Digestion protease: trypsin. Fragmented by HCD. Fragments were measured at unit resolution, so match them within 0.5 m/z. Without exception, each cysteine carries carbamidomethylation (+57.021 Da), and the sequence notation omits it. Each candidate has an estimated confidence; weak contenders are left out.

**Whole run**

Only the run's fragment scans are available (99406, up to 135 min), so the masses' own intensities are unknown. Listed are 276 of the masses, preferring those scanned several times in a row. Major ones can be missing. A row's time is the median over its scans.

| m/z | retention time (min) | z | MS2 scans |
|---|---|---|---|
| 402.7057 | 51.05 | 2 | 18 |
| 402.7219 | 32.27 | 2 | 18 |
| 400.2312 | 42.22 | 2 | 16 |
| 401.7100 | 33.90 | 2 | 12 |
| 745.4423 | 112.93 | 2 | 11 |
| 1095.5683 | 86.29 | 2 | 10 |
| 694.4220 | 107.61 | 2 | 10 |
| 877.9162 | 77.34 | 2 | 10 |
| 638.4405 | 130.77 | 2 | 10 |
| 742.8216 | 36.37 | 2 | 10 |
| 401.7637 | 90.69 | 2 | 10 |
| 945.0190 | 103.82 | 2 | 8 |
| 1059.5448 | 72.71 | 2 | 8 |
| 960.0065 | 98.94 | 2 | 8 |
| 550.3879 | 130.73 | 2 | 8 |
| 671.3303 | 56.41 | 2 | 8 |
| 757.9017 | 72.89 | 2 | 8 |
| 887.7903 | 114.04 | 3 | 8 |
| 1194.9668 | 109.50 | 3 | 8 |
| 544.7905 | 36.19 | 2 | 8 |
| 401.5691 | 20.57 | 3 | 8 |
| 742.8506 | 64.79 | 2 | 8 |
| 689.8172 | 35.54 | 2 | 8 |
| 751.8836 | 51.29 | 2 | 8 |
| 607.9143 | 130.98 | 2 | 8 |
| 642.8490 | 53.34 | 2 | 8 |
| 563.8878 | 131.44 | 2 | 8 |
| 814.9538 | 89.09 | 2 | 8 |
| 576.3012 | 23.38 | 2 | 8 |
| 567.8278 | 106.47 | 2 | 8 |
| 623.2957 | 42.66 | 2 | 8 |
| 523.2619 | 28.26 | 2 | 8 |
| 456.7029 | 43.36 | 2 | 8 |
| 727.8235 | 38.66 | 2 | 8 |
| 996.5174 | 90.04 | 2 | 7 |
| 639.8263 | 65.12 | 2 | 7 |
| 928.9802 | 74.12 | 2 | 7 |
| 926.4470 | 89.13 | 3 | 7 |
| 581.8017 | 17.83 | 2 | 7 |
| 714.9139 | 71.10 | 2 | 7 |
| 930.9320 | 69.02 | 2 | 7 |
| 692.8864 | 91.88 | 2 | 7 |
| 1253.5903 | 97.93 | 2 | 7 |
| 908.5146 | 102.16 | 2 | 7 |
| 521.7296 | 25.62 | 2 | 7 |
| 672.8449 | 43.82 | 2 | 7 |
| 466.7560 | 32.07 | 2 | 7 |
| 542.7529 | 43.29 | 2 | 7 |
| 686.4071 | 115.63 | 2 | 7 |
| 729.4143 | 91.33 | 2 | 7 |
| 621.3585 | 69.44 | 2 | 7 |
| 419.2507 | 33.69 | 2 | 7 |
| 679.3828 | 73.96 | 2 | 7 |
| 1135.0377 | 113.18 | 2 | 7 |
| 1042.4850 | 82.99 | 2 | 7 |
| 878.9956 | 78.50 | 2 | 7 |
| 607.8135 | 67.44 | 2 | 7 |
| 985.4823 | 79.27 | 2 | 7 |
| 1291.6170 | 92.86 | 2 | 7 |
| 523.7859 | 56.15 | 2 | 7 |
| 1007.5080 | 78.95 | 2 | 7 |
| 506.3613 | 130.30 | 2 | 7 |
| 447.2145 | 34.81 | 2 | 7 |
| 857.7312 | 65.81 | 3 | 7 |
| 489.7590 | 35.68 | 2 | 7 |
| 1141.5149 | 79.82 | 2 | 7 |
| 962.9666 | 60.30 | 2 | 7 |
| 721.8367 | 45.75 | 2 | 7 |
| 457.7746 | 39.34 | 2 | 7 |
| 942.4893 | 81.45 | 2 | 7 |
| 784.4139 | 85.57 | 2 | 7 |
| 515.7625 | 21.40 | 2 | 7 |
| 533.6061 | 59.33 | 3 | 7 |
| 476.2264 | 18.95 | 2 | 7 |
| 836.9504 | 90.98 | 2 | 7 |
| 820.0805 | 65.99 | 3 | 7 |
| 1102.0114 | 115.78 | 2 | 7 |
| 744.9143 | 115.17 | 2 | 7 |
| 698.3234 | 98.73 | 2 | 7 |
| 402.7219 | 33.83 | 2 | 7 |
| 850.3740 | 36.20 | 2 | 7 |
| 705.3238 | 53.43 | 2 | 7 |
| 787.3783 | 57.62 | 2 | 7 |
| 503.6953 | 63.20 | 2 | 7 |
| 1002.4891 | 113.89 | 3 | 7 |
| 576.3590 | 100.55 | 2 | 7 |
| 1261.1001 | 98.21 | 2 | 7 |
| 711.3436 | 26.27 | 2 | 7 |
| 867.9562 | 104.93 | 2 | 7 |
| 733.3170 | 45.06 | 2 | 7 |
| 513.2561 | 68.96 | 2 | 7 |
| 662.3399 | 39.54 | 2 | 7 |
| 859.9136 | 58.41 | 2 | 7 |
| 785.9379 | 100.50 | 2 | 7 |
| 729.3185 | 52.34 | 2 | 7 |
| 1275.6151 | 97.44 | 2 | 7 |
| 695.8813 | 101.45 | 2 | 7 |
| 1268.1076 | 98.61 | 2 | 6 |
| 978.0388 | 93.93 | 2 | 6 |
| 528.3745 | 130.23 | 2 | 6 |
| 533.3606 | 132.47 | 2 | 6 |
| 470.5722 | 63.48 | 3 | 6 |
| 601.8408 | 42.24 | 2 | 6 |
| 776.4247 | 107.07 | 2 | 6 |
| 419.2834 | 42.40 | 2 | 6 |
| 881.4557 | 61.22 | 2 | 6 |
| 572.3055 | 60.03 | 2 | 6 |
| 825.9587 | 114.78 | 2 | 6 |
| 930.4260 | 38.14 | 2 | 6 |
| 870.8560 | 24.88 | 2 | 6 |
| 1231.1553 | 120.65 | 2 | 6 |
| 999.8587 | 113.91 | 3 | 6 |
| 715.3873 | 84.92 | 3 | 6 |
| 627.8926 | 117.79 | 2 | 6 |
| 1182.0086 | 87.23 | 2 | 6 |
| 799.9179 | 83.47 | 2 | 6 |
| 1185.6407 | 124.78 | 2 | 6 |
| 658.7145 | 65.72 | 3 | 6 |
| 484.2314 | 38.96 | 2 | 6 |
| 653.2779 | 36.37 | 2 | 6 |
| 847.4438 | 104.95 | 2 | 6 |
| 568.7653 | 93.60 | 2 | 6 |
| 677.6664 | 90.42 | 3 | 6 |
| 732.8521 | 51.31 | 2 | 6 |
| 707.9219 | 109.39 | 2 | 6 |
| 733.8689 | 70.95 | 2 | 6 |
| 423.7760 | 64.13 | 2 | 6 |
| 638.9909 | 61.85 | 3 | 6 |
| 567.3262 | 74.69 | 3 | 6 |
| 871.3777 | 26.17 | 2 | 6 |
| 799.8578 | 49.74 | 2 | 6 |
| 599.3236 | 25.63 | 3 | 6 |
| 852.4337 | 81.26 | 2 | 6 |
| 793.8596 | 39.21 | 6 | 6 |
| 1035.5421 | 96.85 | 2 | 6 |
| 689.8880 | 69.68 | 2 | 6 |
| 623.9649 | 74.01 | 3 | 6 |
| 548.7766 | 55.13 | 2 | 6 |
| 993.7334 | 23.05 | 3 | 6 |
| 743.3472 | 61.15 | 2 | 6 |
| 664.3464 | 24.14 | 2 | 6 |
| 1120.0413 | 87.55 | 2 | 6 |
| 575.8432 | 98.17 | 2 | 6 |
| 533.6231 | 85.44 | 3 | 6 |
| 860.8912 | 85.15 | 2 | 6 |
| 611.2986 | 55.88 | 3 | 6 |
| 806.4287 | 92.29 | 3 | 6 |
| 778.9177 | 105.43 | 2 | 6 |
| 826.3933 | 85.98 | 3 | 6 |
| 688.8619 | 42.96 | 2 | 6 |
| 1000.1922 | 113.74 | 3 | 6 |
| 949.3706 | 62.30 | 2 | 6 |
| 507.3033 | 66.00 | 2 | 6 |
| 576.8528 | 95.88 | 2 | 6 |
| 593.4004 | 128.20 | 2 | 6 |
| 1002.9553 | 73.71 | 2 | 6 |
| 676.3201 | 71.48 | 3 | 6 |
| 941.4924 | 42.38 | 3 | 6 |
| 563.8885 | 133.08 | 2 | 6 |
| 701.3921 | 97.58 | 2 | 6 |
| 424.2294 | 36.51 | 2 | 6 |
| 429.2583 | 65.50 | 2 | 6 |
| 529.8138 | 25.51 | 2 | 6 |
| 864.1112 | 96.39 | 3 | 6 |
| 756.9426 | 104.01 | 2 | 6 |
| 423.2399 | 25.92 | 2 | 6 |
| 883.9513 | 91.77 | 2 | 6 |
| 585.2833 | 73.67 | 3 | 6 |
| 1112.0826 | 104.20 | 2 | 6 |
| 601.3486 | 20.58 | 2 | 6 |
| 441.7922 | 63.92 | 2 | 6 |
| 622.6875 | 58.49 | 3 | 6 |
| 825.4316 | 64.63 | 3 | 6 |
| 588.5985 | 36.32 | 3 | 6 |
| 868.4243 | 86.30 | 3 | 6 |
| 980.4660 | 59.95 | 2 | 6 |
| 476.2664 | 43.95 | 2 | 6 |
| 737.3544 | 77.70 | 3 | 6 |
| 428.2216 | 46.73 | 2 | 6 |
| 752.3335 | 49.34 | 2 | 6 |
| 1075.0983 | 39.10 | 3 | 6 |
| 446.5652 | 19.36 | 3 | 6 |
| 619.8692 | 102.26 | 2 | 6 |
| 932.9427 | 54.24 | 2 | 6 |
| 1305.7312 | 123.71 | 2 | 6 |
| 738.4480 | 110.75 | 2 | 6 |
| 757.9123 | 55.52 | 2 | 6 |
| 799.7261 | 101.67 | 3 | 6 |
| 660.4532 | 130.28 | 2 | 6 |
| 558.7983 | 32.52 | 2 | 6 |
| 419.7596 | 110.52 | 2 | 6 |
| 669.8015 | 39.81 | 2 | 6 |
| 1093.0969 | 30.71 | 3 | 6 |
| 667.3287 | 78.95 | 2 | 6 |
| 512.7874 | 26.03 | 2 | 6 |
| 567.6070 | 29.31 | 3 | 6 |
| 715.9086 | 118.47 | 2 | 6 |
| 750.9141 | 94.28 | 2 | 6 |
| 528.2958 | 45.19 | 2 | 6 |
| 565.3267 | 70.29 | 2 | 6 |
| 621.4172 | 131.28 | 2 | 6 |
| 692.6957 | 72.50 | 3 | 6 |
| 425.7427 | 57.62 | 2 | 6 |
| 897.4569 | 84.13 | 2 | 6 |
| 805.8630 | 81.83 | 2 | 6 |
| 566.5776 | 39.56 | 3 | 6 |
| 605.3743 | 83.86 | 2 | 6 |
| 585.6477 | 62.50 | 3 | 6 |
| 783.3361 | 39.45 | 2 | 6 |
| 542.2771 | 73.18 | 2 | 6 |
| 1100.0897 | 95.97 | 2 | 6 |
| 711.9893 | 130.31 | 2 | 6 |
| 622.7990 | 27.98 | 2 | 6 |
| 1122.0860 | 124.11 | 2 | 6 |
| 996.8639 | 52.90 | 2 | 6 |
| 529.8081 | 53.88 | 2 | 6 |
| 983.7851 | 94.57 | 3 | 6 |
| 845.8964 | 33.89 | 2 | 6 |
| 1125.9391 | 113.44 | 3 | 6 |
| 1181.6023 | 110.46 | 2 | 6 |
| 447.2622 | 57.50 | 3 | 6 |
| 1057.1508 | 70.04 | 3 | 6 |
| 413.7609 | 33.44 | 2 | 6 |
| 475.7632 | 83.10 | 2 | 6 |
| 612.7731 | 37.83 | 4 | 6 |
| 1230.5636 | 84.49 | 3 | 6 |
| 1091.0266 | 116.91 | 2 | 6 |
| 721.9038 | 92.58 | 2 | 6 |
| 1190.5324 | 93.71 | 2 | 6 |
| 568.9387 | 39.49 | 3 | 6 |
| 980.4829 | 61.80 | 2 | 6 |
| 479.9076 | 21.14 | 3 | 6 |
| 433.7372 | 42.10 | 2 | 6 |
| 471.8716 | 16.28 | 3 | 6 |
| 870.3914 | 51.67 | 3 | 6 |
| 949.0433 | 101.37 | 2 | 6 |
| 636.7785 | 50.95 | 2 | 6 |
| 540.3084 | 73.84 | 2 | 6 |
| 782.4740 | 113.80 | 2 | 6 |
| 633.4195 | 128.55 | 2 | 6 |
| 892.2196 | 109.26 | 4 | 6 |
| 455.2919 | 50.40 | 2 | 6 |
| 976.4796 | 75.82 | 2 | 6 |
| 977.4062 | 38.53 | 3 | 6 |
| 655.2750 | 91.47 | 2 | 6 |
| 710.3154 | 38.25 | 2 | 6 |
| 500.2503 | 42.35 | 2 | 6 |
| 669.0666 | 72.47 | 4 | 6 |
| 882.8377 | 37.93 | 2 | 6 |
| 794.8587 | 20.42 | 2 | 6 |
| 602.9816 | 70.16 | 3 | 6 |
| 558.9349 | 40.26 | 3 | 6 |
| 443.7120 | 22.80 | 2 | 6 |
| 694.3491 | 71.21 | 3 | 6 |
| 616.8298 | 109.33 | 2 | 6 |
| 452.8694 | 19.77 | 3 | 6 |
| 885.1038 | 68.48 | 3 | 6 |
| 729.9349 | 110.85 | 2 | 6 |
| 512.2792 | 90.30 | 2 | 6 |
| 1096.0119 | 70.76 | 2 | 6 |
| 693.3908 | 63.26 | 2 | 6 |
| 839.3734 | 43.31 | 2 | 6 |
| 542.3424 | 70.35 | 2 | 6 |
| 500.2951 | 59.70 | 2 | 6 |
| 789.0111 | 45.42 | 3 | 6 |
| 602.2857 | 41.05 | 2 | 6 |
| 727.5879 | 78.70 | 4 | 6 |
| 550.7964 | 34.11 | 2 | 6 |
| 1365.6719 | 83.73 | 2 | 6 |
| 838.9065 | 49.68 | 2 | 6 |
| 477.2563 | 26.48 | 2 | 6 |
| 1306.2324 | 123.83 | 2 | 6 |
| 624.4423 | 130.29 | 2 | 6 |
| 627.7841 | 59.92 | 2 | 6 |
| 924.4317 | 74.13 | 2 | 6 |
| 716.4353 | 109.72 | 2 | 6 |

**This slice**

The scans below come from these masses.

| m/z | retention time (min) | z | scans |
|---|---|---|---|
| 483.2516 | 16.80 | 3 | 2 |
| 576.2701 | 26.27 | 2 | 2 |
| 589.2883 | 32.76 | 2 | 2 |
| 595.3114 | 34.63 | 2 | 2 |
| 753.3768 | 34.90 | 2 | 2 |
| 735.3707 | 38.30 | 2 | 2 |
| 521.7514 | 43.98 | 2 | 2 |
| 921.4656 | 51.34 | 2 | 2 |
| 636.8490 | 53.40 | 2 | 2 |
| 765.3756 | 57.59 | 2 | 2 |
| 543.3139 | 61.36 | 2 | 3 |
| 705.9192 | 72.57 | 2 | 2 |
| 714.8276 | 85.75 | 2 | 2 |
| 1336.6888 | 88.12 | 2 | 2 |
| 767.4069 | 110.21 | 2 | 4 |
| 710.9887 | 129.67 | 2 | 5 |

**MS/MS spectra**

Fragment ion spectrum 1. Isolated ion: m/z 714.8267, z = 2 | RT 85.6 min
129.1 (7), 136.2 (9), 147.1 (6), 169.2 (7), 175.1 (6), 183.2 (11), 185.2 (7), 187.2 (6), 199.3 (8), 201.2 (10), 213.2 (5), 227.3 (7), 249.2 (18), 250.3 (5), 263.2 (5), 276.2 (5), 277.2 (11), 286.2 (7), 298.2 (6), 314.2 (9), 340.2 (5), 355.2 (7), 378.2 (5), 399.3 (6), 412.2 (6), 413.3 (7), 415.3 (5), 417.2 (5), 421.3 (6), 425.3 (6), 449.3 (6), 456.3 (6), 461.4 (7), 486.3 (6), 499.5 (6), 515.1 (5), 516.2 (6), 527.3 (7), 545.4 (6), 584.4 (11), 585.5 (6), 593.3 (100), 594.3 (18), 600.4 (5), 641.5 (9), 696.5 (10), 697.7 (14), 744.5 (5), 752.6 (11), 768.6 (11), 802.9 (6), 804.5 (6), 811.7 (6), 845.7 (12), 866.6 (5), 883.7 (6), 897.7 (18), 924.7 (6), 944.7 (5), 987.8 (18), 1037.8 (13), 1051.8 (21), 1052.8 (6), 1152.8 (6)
What each peak is: 175.1 is y1 +R, 421.3 is y3 +FV, 584.4 is y4 +Y, 697.7 is y5 +L, 768.6 is y6 +A, 883.7 is y7 +D, 1051.8 is y9 +PA, 641.5 is y11(2+) +DD, 263.2 is b2 +M[Oxidation]D, 378.2 is b3 +D, 845.7 is b8, 866.6 is y7-NH3, 136.2 is Y immonium, 1052.8 is y9 iso1
Possible identities:
1. M[Oxidation]DDPADALYFVR | 99%

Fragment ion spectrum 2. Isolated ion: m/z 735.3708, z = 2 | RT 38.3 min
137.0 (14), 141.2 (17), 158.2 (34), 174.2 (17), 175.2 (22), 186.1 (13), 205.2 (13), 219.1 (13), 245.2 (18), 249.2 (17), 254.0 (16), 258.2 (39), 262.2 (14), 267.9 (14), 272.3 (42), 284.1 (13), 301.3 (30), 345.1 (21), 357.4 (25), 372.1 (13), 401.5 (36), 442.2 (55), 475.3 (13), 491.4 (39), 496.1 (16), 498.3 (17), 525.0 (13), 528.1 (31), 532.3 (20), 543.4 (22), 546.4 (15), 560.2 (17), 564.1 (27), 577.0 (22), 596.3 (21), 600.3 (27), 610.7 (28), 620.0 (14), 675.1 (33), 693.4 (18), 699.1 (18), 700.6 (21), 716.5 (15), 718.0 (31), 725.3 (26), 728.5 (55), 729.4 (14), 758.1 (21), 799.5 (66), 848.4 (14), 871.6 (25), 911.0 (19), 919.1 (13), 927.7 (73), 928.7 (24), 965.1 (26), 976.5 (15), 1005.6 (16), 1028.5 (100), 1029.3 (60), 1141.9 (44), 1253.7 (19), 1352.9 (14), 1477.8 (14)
What each peak is: 175.2 is y1 +R, 272.3 is y2 +P, 401.5 is y3 +E, 600.3 is y5 +AQ, 728.5 is y6 +Q, 799.5 is y7 +A, 927.7 is y8 +Q, 1028.5 is y9 +T, 1141.9 is y10 +L, 258.2 is b3 +ADA, 442.2 is b5 +AL, 543.4 is b6 +T, 301.3 is a4, 729.4 is y6 iso1, 928.7 is y8 iso1
Possible identities:
1. ADAALTQAQAQEPR | 99%

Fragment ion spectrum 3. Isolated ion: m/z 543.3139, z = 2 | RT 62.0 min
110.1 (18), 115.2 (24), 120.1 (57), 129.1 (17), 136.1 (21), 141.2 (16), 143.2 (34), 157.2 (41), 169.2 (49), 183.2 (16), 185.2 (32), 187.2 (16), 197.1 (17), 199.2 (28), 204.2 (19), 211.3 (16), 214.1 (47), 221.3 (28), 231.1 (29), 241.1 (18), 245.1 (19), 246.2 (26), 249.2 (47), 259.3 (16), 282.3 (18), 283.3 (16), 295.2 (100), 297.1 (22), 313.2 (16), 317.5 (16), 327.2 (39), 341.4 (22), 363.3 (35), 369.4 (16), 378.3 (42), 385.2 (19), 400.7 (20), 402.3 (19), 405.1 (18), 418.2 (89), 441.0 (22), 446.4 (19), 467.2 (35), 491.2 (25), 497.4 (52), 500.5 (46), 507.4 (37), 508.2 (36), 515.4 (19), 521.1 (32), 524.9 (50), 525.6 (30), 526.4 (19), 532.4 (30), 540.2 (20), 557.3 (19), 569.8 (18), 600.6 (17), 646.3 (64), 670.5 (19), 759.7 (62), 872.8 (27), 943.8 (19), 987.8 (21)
What each peak is: 204.2 is y2 +GK, 646.3 is y6, 143.2 is b2 +AA, 214.1 is b3 +A, 327.2 is b4 +I, 129.1 is y1-H2O, 557.3 is y5-H2O, 115.2 is a2
Possible identities:
1. AAAILAEELGK | 99%

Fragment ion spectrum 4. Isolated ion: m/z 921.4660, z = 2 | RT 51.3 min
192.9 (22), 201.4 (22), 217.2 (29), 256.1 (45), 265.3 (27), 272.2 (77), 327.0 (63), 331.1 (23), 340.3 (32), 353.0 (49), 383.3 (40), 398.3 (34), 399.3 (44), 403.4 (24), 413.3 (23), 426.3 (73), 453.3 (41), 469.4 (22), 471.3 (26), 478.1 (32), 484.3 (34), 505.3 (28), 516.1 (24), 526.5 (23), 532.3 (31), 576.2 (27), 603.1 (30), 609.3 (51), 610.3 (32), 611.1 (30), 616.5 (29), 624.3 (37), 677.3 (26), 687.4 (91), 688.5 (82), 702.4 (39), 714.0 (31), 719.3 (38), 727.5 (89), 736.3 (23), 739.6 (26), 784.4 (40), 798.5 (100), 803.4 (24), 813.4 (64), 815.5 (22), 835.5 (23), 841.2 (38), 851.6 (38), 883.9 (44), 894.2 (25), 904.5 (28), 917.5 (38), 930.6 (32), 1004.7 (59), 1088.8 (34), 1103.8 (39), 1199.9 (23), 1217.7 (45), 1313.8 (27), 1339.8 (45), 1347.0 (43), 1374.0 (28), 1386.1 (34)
What each peak is: 687.4 is y6, 917.5 is y8 +TE, 1004.7 is y9 +S, 1103.8 is y10 +V, 1217.7 is y11 +N, 256.1 is b3 +AAL, 426.3 is b5 +AV, 739.6 is b9, 469.4 is a6, 526.5 is a7
Possible identities:
1. AALAVAGANVSTEPGEQEK | 90%

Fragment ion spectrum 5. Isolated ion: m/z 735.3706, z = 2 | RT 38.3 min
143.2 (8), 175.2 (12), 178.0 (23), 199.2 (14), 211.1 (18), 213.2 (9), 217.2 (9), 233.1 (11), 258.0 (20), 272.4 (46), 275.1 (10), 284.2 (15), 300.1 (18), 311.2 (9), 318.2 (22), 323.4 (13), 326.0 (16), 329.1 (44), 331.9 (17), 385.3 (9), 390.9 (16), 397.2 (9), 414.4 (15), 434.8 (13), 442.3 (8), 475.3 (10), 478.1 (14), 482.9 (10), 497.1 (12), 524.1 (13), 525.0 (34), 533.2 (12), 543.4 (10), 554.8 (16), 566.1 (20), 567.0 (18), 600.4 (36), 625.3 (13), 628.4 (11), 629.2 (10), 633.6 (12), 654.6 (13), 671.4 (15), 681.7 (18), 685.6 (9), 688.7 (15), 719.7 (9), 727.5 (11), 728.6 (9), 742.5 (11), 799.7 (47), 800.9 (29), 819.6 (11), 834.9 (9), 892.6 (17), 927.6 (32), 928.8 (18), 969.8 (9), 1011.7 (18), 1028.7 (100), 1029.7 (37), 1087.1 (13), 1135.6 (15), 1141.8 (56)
The same precursor as scan 2 and at about the same time. Shared peaks include that scan's b6, y1, y2, y5, y7, y8, y9 and y10.
What each peak is: 175.2 is y1 +R, 272.4 is y2 +P, 600.4 is y5 +AQE, 799.7 is y7 +AQ, 927.6 is y8 +Q, 1028.7 is y9 +T, 1141.8 is y10 +L, 329.1 is b4, 442.3 is b5 +L, 543.4 is b6 +T, 671.4 is b7 +Q, 742.5 is b8 +A, 311.2 is b4-H2O, 414.4 is a5, 928.8 is y8 iso1, 1029.7 is y9 iso1
Possible identities:
1. ADAALTQAQAQEPR | 99%

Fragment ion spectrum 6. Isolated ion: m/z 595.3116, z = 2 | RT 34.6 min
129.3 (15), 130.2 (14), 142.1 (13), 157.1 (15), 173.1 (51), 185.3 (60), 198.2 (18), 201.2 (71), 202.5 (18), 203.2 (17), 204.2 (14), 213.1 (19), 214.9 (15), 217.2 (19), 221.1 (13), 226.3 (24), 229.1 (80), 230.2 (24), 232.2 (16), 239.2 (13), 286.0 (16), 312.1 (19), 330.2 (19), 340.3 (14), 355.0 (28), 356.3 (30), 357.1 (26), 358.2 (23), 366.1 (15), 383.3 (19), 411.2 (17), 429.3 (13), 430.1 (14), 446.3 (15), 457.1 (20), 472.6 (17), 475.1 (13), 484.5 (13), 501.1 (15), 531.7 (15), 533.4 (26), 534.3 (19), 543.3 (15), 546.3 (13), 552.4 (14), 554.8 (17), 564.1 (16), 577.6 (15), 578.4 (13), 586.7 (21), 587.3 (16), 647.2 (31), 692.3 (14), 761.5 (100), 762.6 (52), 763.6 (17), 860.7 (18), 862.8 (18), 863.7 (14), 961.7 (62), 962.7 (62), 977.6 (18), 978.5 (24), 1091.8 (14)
What each peak is: 232.2 is y2 +GR, 446.3 is y4 +LT, 533.4 is y5 +S, 647.2 is y6 +N, 761.5 is y7 +N, 860.7 is y8 +V, 961.7 is y9 +T, 229.1 is b2 +VE, 330.2 is b3 +T, 429.3 is b4 +V, 543.3 is b5 +N, 157.1 is y1-H2O, 312.1 is b3-H2O, 411.2 is b4-H2O, 201.2 is a2, 586.7 is precursor-H2O(2+), 762.6 is y7 iso1
Possible identities:
1. VETVNNSLTGR | 99%

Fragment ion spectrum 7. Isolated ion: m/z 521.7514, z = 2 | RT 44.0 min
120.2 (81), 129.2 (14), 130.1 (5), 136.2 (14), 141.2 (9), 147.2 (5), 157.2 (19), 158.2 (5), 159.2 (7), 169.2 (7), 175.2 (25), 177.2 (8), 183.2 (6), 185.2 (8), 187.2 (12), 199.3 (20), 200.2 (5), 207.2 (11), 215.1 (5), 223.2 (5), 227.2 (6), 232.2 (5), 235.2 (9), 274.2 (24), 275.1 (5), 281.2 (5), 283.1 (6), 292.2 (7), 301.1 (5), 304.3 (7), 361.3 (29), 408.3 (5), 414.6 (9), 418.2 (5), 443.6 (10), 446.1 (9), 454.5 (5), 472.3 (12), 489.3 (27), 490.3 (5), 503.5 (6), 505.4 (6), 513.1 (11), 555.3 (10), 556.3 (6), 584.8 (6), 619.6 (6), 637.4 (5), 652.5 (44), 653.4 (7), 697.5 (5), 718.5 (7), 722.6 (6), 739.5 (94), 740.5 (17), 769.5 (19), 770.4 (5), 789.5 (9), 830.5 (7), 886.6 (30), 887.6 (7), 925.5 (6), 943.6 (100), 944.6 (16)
What each peak is: 175.2 is y1 +R, 361.3 is y3 +GE, 489.3 is y4 +Q, 652.5 is y5 +Y, 739.5 is y6 +S, 886.6 is y7 +F, 943.6 is y8 +G, 157.2 is b2 +VG, 925.5 is y8-H2O, 129.2 is a2, 472.3 is y8(2+) or y4-NH3, 513.1 is precursor-H2O(2+), 120.2 is F immonium, 136.2 is Y immonium, 490.3 is y4 iso1, 653.4 is y5 iso1, 740.5 is y6 iso1, 887.6 is y7 iso1, 944.6 is y8 iso1
Possible identities:
1. VGFSYQGER | 99%

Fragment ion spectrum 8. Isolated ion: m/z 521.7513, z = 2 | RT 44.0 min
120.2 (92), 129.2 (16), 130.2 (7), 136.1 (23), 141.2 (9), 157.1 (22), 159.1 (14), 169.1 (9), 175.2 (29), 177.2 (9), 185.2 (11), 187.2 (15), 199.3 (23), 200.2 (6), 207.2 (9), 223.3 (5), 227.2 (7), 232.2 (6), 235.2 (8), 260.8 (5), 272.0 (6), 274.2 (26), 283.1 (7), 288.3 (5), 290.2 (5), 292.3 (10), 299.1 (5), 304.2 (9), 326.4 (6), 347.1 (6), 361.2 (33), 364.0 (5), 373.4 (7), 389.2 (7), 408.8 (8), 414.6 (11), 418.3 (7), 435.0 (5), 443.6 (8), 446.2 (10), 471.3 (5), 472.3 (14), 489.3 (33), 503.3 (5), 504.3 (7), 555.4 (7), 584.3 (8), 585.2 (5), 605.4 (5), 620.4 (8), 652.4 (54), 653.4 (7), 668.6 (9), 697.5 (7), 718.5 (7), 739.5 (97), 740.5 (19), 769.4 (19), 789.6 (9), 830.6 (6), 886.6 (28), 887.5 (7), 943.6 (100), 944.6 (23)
Same precursor as scan 7 and at about the same time. Recurring here: scan 7's b2, y1, y3, y4, y5, y6, y7 and y8.
What each peak is: 175.2 is y1 +R, 361.2 is y3 +GE, 489.3 is y4 +Q, 652.4 is y5 +Y, 739.5 is y6 +S, 886.6 is y7 +F, 943.6 is y8 +G, 157.1 is b2 +VG, 471.3 is y4-H2O, 373.4 is b4-H2O, 129.2 is a2, 304.2 is y2 or b3, 472.3 is y8(2+) or y4-NH3, 120.2 is F immonium, 136.1 is Y immonium, 653.4 is y5 iso1, 740.5 is y6 iso1, 887.5 is y7 iso1, 944.6 is y8 iso1
Possible identities:
1. VGFSYQGER | 99%

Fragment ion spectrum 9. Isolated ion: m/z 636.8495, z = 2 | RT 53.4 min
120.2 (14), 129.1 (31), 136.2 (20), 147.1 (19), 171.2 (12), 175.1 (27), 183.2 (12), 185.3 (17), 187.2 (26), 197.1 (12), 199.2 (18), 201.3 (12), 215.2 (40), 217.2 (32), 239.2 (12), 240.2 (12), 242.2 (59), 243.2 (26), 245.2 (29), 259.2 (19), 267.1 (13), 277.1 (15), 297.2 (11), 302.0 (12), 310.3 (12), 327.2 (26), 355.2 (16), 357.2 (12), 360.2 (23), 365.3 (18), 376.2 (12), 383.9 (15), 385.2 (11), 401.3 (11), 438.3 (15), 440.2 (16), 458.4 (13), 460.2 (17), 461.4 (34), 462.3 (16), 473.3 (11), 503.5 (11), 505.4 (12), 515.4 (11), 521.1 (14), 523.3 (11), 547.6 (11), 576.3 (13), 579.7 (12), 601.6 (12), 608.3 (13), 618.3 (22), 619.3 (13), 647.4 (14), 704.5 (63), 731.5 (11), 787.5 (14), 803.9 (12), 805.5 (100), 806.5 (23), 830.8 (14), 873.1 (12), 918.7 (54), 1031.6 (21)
What each peak is: 175.1 is y1 +R, 461.4 is y4 +GQT, 576.3 is y5 +D, 647.4 is y6 +A, 704.5 is y7 +G, 805.5 is y8 +T, 918.7 is y9 +I, 1031.6 is y10 +L, 601.6 is y12(2+) +GL, 129.1 is b2 +AG, 242.2 is b3 +L, 355.2 is b4 +L, 259.2 is y2-NH3, 327.2 is a4, 806.5 is y8 iso1
Possible identities:
1. AGLLITGADGQTR | 99%

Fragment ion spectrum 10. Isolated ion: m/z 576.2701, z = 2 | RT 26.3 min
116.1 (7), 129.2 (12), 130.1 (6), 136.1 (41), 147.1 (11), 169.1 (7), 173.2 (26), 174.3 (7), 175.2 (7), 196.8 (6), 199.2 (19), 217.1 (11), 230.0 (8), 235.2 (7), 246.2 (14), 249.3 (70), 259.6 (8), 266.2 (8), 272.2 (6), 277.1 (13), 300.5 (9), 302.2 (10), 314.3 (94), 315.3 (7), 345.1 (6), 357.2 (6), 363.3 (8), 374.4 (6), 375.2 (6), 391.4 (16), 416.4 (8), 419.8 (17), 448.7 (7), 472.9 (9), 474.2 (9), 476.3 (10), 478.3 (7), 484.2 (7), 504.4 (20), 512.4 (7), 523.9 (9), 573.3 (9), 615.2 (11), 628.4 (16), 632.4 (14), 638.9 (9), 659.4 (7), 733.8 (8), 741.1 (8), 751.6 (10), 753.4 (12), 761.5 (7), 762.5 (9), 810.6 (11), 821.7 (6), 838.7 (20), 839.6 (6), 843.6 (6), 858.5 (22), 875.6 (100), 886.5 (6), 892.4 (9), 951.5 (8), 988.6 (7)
What each peak is: 175.2 is y1 +R, 246.2 is y2 +A, 375.2 is y3 +E, 504.4 is y4 +E, 632.4 is y5 +Q, 761.5 is y6 +E, 875.6 is y7 +N, 988.6 is y8 +L, 277.1 is b2 +YL, 391.4 is b3 +N, 357.2 is y3-H2O, 858.5 is y7-NH3, 374.4 is b3-NH3, 249.3 is a2, 363.3 is a3
Possible identities:
1. YLNEQEEAR | 99%

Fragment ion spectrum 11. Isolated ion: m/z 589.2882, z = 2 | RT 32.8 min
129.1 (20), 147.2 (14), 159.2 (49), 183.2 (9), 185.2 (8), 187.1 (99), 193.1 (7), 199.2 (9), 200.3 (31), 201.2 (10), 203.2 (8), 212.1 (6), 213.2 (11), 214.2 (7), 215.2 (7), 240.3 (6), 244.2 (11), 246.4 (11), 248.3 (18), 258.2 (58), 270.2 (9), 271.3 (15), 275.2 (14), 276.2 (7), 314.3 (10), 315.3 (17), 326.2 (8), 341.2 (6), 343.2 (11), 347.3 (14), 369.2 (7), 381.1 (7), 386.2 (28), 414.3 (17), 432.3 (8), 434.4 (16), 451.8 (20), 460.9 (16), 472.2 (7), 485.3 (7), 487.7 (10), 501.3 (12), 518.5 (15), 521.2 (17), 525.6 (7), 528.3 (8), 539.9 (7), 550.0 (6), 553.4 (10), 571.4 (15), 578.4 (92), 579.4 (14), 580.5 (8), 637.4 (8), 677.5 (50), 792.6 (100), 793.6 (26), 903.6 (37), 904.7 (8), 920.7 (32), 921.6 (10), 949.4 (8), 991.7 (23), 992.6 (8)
What each peak is: 147.2 is y1 +K, 248.3 is y2 +T, 347.3 is y3 +V, 434.4 is y4 +S, 578.4 is y6 +GS, 677.5 is y7 +V, 792.6 is y8 +D, 920.7 is y9 +Q, 460.9 is y9(2+), 991.7 is y10 +A, 187.1 is b2 +DA, 258.2 is b3 +A, 386.2 is b4 +Q, 501.3 is b5 +D, 129.1 is y1-H2O, 240.3 is b3-H2O, 369.2 is b4-NH3, 159.2 is a2, 579.4 is y6 iso1, 793.6 is y8 iso1, 921.6 is y9 iso1, 992.6 is y10 iso1
Possible identities:
1. DAAQDVGSSVTK | 99%

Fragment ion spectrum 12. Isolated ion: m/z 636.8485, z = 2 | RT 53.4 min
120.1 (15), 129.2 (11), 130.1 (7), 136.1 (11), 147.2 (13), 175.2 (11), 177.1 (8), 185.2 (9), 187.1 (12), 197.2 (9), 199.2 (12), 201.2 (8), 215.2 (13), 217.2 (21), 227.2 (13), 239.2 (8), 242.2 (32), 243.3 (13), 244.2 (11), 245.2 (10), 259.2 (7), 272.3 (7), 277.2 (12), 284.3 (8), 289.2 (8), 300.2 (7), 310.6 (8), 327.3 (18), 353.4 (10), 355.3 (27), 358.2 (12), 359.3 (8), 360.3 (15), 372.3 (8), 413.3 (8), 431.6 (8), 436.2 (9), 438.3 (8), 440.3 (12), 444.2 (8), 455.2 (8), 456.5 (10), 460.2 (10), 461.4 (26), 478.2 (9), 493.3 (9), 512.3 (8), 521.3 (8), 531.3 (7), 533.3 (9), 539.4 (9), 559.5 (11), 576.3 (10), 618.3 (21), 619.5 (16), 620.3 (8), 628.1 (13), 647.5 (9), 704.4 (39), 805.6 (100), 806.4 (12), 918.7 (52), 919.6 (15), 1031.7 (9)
Same precursor as scan 9 and at about the same time. The peaks in common include that scan's y1, y4, y5, y6, y7, y8, y9 and y10.
What each peak is: 175.2 is y1 +R, 461.4 is y4 +GQT, 576.3 is y5 +D, 647.5 is y6 +A, 704.4 is y7 +G, 805.6 is y8 +T, 918.7 is y9 +I, 1031.7 is y10 +L, 129.2 is b2 +AG, 242.2 is b3 +L, 355.3 is b4 +L, 259.2 is y2-NH3, 327.3 is a4, 628.1 is precursor-H2O(2+), 806.4 is y8 iso1, 919.6 is y9 iso1
Possible identities:
1. AGLLITGADGQTR | 99%

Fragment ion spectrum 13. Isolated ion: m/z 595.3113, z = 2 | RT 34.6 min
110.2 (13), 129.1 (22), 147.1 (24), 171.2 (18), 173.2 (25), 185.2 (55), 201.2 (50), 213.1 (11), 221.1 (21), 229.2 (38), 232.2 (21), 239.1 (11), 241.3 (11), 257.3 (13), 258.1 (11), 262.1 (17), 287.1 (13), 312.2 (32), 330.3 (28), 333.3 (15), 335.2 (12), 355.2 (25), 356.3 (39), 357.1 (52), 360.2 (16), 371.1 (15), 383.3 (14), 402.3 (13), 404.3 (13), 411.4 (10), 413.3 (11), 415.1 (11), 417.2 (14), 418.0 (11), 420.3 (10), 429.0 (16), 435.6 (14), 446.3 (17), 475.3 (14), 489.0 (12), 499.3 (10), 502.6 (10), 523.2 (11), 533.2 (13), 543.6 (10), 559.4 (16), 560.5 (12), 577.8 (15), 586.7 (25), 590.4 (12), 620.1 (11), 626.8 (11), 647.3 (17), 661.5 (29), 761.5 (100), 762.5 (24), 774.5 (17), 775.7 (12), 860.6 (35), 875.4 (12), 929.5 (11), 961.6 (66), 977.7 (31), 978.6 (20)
The same precursor as scan 6 and at about the same time. The peaks in common include that scan's b2, b3, y2, y4, y6, y7, y8 and y9.
What each peak is: 232.2 is y2 +GR, 333.3 is y3 +T, 446.3 is y4 +L, 647.3 is y6 +NS, 761.5 is y7 +N, 860.6 is y8 +V, 961.6 is y9 +T, 229.2 is b2 +VE, 330.3 is b3 +T, 312.2 is b3-H2O, 411.4 is b4-H2O, 201.2 is a2, 586.7 is precursor-H2O(2+), 762.5 is y7 iso1
Possible identities:
1. VETVNNSLTGR | 99%

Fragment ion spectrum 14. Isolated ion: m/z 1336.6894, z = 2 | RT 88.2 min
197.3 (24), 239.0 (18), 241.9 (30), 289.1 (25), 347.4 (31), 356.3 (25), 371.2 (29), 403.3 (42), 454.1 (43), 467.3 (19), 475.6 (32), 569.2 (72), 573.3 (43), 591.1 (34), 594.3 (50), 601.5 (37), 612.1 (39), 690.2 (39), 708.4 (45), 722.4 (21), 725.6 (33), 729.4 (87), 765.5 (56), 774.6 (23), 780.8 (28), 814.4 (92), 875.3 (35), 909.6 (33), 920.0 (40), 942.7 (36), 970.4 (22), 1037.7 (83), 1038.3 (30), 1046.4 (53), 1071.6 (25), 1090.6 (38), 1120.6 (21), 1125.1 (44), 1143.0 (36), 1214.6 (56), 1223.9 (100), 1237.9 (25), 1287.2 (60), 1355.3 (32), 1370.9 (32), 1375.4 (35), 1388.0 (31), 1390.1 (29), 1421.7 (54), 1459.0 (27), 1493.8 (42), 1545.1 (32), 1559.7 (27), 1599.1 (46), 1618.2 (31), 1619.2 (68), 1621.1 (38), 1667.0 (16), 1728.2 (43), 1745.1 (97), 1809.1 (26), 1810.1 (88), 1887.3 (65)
What each peak is: 347.4 is y3 +TAR, 573.3 is y5 +LL, 970.4 is y9, 1143.0 is y11 +TA, 1287.2 is y13 +GS, 1388.0 is y14 +T, 1745.1 is y18, 1887.3 is y20 +AA, 356.3 is b3 +QQV, 909.6 is b9-H2O, 1037.7 is b11-H2O
Possible identities:
1. QQVISDNAAGANDTGSTAVQVALLTAR with an M+1 precursor | 90%

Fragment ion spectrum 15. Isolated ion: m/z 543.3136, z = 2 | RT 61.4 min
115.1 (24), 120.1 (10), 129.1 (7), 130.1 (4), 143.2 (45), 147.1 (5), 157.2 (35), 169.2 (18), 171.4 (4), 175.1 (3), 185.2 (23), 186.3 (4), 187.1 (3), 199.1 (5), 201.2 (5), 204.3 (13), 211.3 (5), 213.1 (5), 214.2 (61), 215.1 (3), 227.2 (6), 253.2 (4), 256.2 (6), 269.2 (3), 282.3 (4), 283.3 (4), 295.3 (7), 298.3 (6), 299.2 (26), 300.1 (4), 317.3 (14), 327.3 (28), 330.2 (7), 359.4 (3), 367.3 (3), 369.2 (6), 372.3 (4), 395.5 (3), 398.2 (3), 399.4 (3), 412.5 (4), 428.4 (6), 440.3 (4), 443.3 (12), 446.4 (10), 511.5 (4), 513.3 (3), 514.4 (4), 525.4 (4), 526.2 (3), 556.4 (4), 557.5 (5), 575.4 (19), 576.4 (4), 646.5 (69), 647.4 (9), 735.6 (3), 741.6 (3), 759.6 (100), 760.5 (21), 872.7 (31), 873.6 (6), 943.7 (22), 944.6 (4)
Same precursor as scan 3. The peaks in common include scan 3's b2, b3, b4, y2 and y6.
What each peak is: 147.1 is y1 +K, 204.3 is y2 +G, 317.3 is y3 +L, 446.4 is y4 +E, 575.4 is y5 +E, 646.5 is y6 +A, 759.6 is y7 +L, 872.7 is y8 +I, 943.7 is y9 +A, 143.2 is b2 +AA, 214.2 is b3 +A, 327.3 is b4 +I, 440.3 is b5 +L, 511.5 is b6 +A, 557.5 is y5-H2O, 115.1 is a2, 412.5 is a5, 299.2 is a4 or y3-H2O, 576.4 is y5 iso1, 647.4 is y6 iso1, 760.5 is y7 iso1, 873.6 is y8 iso1, 944.6 is y9 iso1
Possible identities:
1. AAAILAEELGK | 99%

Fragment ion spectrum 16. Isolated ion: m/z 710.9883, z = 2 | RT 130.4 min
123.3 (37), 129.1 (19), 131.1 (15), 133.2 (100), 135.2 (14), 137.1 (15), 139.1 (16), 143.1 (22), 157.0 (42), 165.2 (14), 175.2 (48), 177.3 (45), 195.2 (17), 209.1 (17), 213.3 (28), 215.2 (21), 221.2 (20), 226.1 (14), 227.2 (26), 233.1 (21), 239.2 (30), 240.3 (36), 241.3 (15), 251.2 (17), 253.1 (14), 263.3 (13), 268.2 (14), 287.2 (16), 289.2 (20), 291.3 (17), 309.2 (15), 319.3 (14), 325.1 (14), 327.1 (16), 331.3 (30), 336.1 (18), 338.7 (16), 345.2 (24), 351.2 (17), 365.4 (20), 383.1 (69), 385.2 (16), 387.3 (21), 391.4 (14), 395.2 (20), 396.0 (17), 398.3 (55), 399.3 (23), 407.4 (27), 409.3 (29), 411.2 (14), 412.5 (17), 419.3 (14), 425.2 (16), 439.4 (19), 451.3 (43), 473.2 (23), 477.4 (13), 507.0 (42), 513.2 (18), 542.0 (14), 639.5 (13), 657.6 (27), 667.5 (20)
What each peak is: no assignments
Possible identities: no reliable match

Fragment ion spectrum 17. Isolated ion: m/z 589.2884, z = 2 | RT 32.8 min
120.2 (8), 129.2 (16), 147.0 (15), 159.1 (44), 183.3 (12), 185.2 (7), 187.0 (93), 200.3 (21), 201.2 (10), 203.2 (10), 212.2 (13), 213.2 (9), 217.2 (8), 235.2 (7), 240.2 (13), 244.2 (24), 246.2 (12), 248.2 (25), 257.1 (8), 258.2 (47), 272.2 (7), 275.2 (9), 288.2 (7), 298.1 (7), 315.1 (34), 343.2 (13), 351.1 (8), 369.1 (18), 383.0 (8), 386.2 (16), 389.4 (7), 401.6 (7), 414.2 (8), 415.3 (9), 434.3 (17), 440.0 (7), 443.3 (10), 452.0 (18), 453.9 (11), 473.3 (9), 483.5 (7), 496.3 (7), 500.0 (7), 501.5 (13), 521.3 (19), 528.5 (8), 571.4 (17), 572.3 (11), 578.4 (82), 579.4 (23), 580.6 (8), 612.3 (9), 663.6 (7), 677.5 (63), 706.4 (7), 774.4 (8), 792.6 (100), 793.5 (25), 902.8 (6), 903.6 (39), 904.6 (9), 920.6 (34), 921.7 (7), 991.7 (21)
The same precursor as scan 11 and at about the same time. Recurring here: scan 11's y1, y2, y4, y6, y7, y8, y9 and y10.
What each peak is: 147.0 is y1 +K, 248.2 is y2 +T, 434.3 is y4 +SV, 521.3 is y5 +S, 578.4 is y6 +G, 677.5 is y7 +V, 792.6 is y8 +D, 920.6 is y9 +Q, 991.7 is y10 +A, 496.3 is y10(2+), 187.0 is b2 +DA, 258.2 is b3 +A, 386.2 is b4 +Q, 501.5 is b5 +D, 129.2 is y1-H2O, 774.4 is y8-H2O, 240.2 is b3-H2O, 369.1 is b4-NH3, 159.1 is a2, 473.3 is a5, 579.4 is y6 iso1, 793.5 is y8 iso1, 921.7 is y9 iso1
Possible identities:
1. DAAQDVGSSVTK | 99%

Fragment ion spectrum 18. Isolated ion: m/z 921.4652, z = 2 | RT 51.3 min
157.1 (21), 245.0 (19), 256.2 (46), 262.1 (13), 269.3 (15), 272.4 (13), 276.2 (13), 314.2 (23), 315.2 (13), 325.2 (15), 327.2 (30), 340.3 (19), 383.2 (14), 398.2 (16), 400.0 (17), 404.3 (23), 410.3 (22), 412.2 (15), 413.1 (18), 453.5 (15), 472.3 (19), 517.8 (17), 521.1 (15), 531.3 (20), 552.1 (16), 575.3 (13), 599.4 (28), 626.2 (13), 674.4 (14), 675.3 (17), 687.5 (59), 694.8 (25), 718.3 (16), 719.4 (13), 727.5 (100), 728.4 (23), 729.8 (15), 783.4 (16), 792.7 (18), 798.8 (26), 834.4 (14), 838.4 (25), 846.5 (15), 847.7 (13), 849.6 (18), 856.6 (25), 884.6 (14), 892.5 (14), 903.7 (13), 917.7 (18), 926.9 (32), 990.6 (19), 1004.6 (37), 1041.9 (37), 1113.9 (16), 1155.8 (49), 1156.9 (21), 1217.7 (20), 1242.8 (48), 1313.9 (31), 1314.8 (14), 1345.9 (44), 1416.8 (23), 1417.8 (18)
Same precursor as scan 4 and at about the same time. Shared peaks include that scan's b3, y6, y8, y9 and y11.
What each peak is: 276.2 is y2 +EK, 404.3 is y3 +Q, 687.5 is y6 +PGE, 917.7 is y8 +TE, 1004.6 is y9 +S, 1217.7 is y11 +NV, 1345.9 is y13 +GA, 1416.8 is y14 +A, 256.2 is b3 +AAL, 327.2 is b4 +A, 1155.8 is b13, 1156.9 is b13 iso1, 1417.8 is y14 iso1
Possible identities:
1. AALAVAGANVSTEPGEQEK | 99%

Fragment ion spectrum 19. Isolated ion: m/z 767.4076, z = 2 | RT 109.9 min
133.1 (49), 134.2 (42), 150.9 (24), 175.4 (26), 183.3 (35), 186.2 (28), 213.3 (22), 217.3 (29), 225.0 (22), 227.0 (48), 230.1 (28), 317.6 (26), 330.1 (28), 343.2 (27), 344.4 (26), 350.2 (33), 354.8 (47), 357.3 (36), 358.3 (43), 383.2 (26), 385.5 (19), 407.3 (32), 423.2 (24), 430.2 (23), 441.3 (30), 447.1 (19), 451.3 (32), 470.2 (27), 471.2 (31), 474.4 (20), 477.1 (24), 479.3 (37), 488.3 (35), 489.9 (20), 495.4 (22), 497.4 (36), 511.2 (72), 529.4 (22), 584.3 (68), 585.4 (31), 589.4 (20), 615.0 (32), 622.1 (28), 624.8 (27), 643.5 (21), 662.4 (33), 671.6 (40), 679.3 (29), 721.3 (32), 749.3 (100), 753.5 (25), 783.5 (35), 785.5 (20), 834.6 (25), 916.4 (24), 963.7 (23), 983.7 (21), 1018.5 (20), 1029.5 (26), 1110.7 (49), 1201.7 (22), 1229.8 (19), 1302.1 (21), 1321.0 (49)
What each peak is: no assignments
Possible identities: no peptide assigned

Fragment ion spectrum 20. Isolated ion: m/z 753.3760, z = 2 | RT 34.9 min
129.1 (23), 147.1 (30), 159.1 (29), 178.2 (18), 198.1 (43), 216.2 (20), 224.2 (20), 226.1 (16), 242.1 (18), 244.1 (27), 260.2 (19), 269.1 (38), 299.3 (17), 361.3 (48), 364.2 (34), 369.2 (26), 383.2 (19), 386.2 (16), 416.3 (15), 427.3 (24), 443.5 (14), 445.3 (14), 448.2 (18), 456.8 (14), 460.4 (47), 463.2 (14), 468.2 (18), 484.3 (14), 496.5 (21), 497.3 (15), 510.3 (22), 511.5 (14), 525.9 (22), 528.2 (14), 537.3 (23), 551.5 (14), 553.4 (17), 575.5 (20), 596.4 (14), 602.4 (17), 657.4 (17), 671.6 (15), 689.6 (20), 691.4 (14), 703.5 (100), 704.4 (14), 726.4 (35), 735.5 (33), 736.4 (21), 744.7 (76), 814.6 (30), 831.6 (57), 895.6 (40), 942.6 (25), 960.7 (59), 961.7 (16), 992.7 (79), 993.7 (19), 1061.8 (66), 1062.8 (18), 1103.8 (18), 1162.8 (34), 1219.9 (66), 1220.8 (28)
What each peak is: 147.1 is y1 +K, 260.2 is y2 +I, 361.3 is y3 +T, 460.4 is y4 +V, 575.5 is y5 +D, 703.5 is y7 +GA, 831.6 is y8 +Q, 416.3 is y8(2+), 960.7 is y9 +E, 1061.8 is y10 +T, 1162.8 is y11 +T, 1219.9 is y12 +G, 689.6 is y14(2+) +SA, 129.1 is b2 +GA, 216.2 is b3 +S, 445.3 is b6 +AGT, 443.5 is y4-NH3, 814.6 is y8-NH3, 942.6 is y9-H2O, 198.1 is b3-H2O, 269.1 is b4-H2O, 427.3 is b6-H2O, 657.4 is b8-H2O, 744.7 is precursor-H2O(2+), 704.4 is y7 iso1, 961.7 is y9 iso1, 1062.8 is y10 iso1, 1220.8 is y12 iso1
Possible identities:
1. GASAGTTEQGADVTIK | 99%

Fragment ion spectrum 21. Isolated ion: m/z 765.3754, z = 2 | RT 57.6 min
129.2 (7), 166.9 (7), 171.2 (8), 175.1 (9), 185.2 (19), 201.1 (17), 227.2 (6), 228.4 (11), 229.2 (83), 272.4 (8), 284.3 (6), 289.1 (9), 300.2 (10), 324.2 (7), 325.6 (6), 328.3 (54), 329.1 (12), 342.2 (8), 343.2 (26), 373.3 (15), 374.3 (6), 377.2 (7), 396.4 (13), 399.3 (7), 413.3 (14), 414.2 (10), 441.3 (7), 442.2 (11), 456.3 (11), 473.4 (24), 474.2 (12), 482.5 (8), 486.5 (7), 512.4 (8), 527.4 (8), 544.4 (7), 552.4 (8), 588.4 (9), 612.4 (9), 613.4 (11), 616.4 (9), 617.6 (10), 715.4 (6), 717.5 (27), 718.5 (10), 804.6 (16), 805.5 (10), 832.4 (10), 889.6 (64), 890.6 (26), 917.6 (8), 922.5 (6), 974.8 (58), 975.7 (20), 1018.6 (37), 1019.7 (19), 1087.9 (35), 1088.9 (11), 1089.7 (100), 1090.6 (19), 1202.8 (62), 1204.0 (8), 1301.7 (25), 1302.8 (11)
What each peak is: 473.4 is y4, 588.4 is y5 +D, 717.5 is y6 +E, 832.4 is y7 +D, 889.6 is y8 +G, 1018.6 is y9 +E, 1089.7 is y10 +A, 1202.8 is y11 +I, 1301.7 is y12 +V, 229.2 is b2 +VE, 328.3 is b3 +V, 441.3 is b4 +I, 512.4 is b5 +A, 272.4 is y2-NH3, 300.2 is a3, 613.4 is a6, 718.5 is y6 iso1, 890.6 is y8 iso1, 1019.7 is y9 iso1, 1090.6 is y10 iso1, 1204.0 is y11 iso1, 1302.8 is y12 iso1
Possible identities:
1. VEVIAEGDEDALNR | 99%

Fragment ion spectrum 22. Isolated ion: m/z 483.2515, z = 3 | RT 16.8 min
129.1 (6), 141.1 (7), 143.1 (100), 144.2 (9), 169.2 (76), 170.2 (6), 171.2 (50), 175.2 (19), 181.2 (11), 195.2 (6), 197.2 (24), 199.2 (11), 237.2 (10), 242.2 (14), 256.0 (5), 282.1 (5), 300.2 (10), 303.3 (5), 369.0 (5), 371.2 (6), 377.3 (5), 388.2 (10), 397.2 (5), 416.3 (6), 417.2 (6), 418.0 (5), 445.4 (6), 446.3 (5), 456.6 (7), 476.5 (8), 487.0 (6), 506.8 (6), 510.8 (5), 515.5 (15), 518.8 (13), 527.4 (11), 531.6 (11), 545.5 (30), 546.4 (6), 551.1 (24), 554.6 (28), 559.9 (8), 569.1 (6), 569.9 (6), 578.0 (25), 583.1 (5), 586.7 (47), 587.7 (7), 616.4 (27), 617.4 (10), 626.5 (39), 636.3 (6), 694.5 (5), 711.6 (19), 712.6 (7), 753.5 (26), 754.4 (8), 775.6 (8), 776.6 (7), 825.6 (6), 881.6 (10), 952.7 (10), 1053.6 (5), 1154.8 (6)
What each peak is: 175.2 is y1 +R, 616.4 is y6, 753.5 is y7 +H, 881.6 is y8 +Q, 952.7 is y9 +A, 1053.6 is y10 +T, 1154.8 is y11 +T, 578.0 is y11(2+), 626.5 is y12(2+) +P, 197.2 is b2 +PV, 169.2 is a2, 527.4 is y10(2+) or y5-H2O, 617.4 is y6 iso1, 754.4 is y7 iso1
Possible identities:
1. PVPTTAQHAGQQGR | 99%

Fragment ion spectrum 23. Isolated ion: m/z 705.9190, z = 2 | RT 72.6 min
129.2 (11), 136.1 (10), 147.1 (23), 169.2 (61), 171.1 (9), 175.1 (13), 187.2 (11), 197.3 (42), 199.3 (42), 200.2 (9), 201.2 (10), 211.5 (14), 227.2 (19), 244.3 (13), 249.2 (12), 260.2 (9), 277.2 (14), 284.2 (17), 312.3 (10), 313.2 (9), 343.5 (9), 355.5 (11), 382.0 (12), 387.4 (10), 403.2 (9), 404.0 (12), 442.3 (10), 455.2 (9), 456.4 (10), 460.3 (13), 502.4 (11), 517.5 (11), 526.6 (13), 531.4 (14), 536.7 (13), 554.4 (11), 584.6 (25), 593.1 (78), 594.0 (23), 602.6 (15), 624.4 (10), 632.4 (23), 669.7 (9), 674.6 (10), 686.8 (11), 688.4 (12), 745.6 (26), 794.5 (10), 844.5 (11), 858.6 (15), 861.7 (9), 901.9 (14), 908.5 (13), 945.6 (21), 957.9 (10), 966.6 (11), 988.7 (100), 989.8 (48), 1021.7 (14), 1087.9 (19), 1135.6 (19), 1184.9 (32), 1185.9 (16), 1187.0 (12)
What each peak is: 147.1 is y1 +K, 260.2 is y2 +L, 460.3 is y4 +SL, 531.4 is y5 +A, 602.6 is y6 +A, 844.5 is y8 +NQ, 988.7 is y10 +SG, 1087.9 is y11 +V, 1184.9 is y12 +P, 593.1 is y12(2+), 227.2 is b2 +LI, 129.2 is y1-H2O, 1021.7 is b11-NH3, 199.3 is a2, 989.8 is y10 iso1, 1185.9 is y12 iso1
Possible identities:
1. LIPVSGNQAASLLK | 99%

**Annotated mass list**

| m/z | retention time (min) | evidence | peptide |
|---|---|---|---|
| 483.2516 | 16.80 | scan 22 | PVPTTAQHAGQQGR |
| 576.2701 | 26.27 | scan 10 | YLNEQEEAR |
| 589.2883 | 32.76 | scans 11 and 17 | DAAQDVGSSVTK |
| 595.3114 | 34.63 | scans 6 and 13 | VETVNNSLTGR |
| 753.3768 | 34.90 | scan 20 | GASAGTTEQGADVTIK |
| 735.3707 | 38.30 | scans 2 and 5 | ADAALTQAQAQEPR |
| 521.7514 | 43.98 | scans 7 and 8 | VGFSYQGER |
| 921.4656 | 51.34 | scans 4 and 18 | AALAVAGANVSTEPGEQEK |
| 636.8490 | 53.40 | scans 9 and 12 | AGLLITGADGQTR |
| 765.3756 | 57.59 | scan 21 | VEVIAEGDEDALNR |
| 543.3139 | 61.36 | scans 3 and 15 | AAAILAEELGK |
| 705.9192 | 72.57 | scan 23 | LIPVSGNQAASLLK |
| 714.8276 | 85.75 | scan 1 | M[Oxidation]DDPADALYFVR |
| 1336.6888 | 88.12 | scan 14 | QQVISDNAAGANDTGSTAVQVALLTAR with an M+1 precursor |
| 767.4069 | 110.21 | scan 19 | unknown |
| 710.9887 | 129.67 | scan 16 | unknown |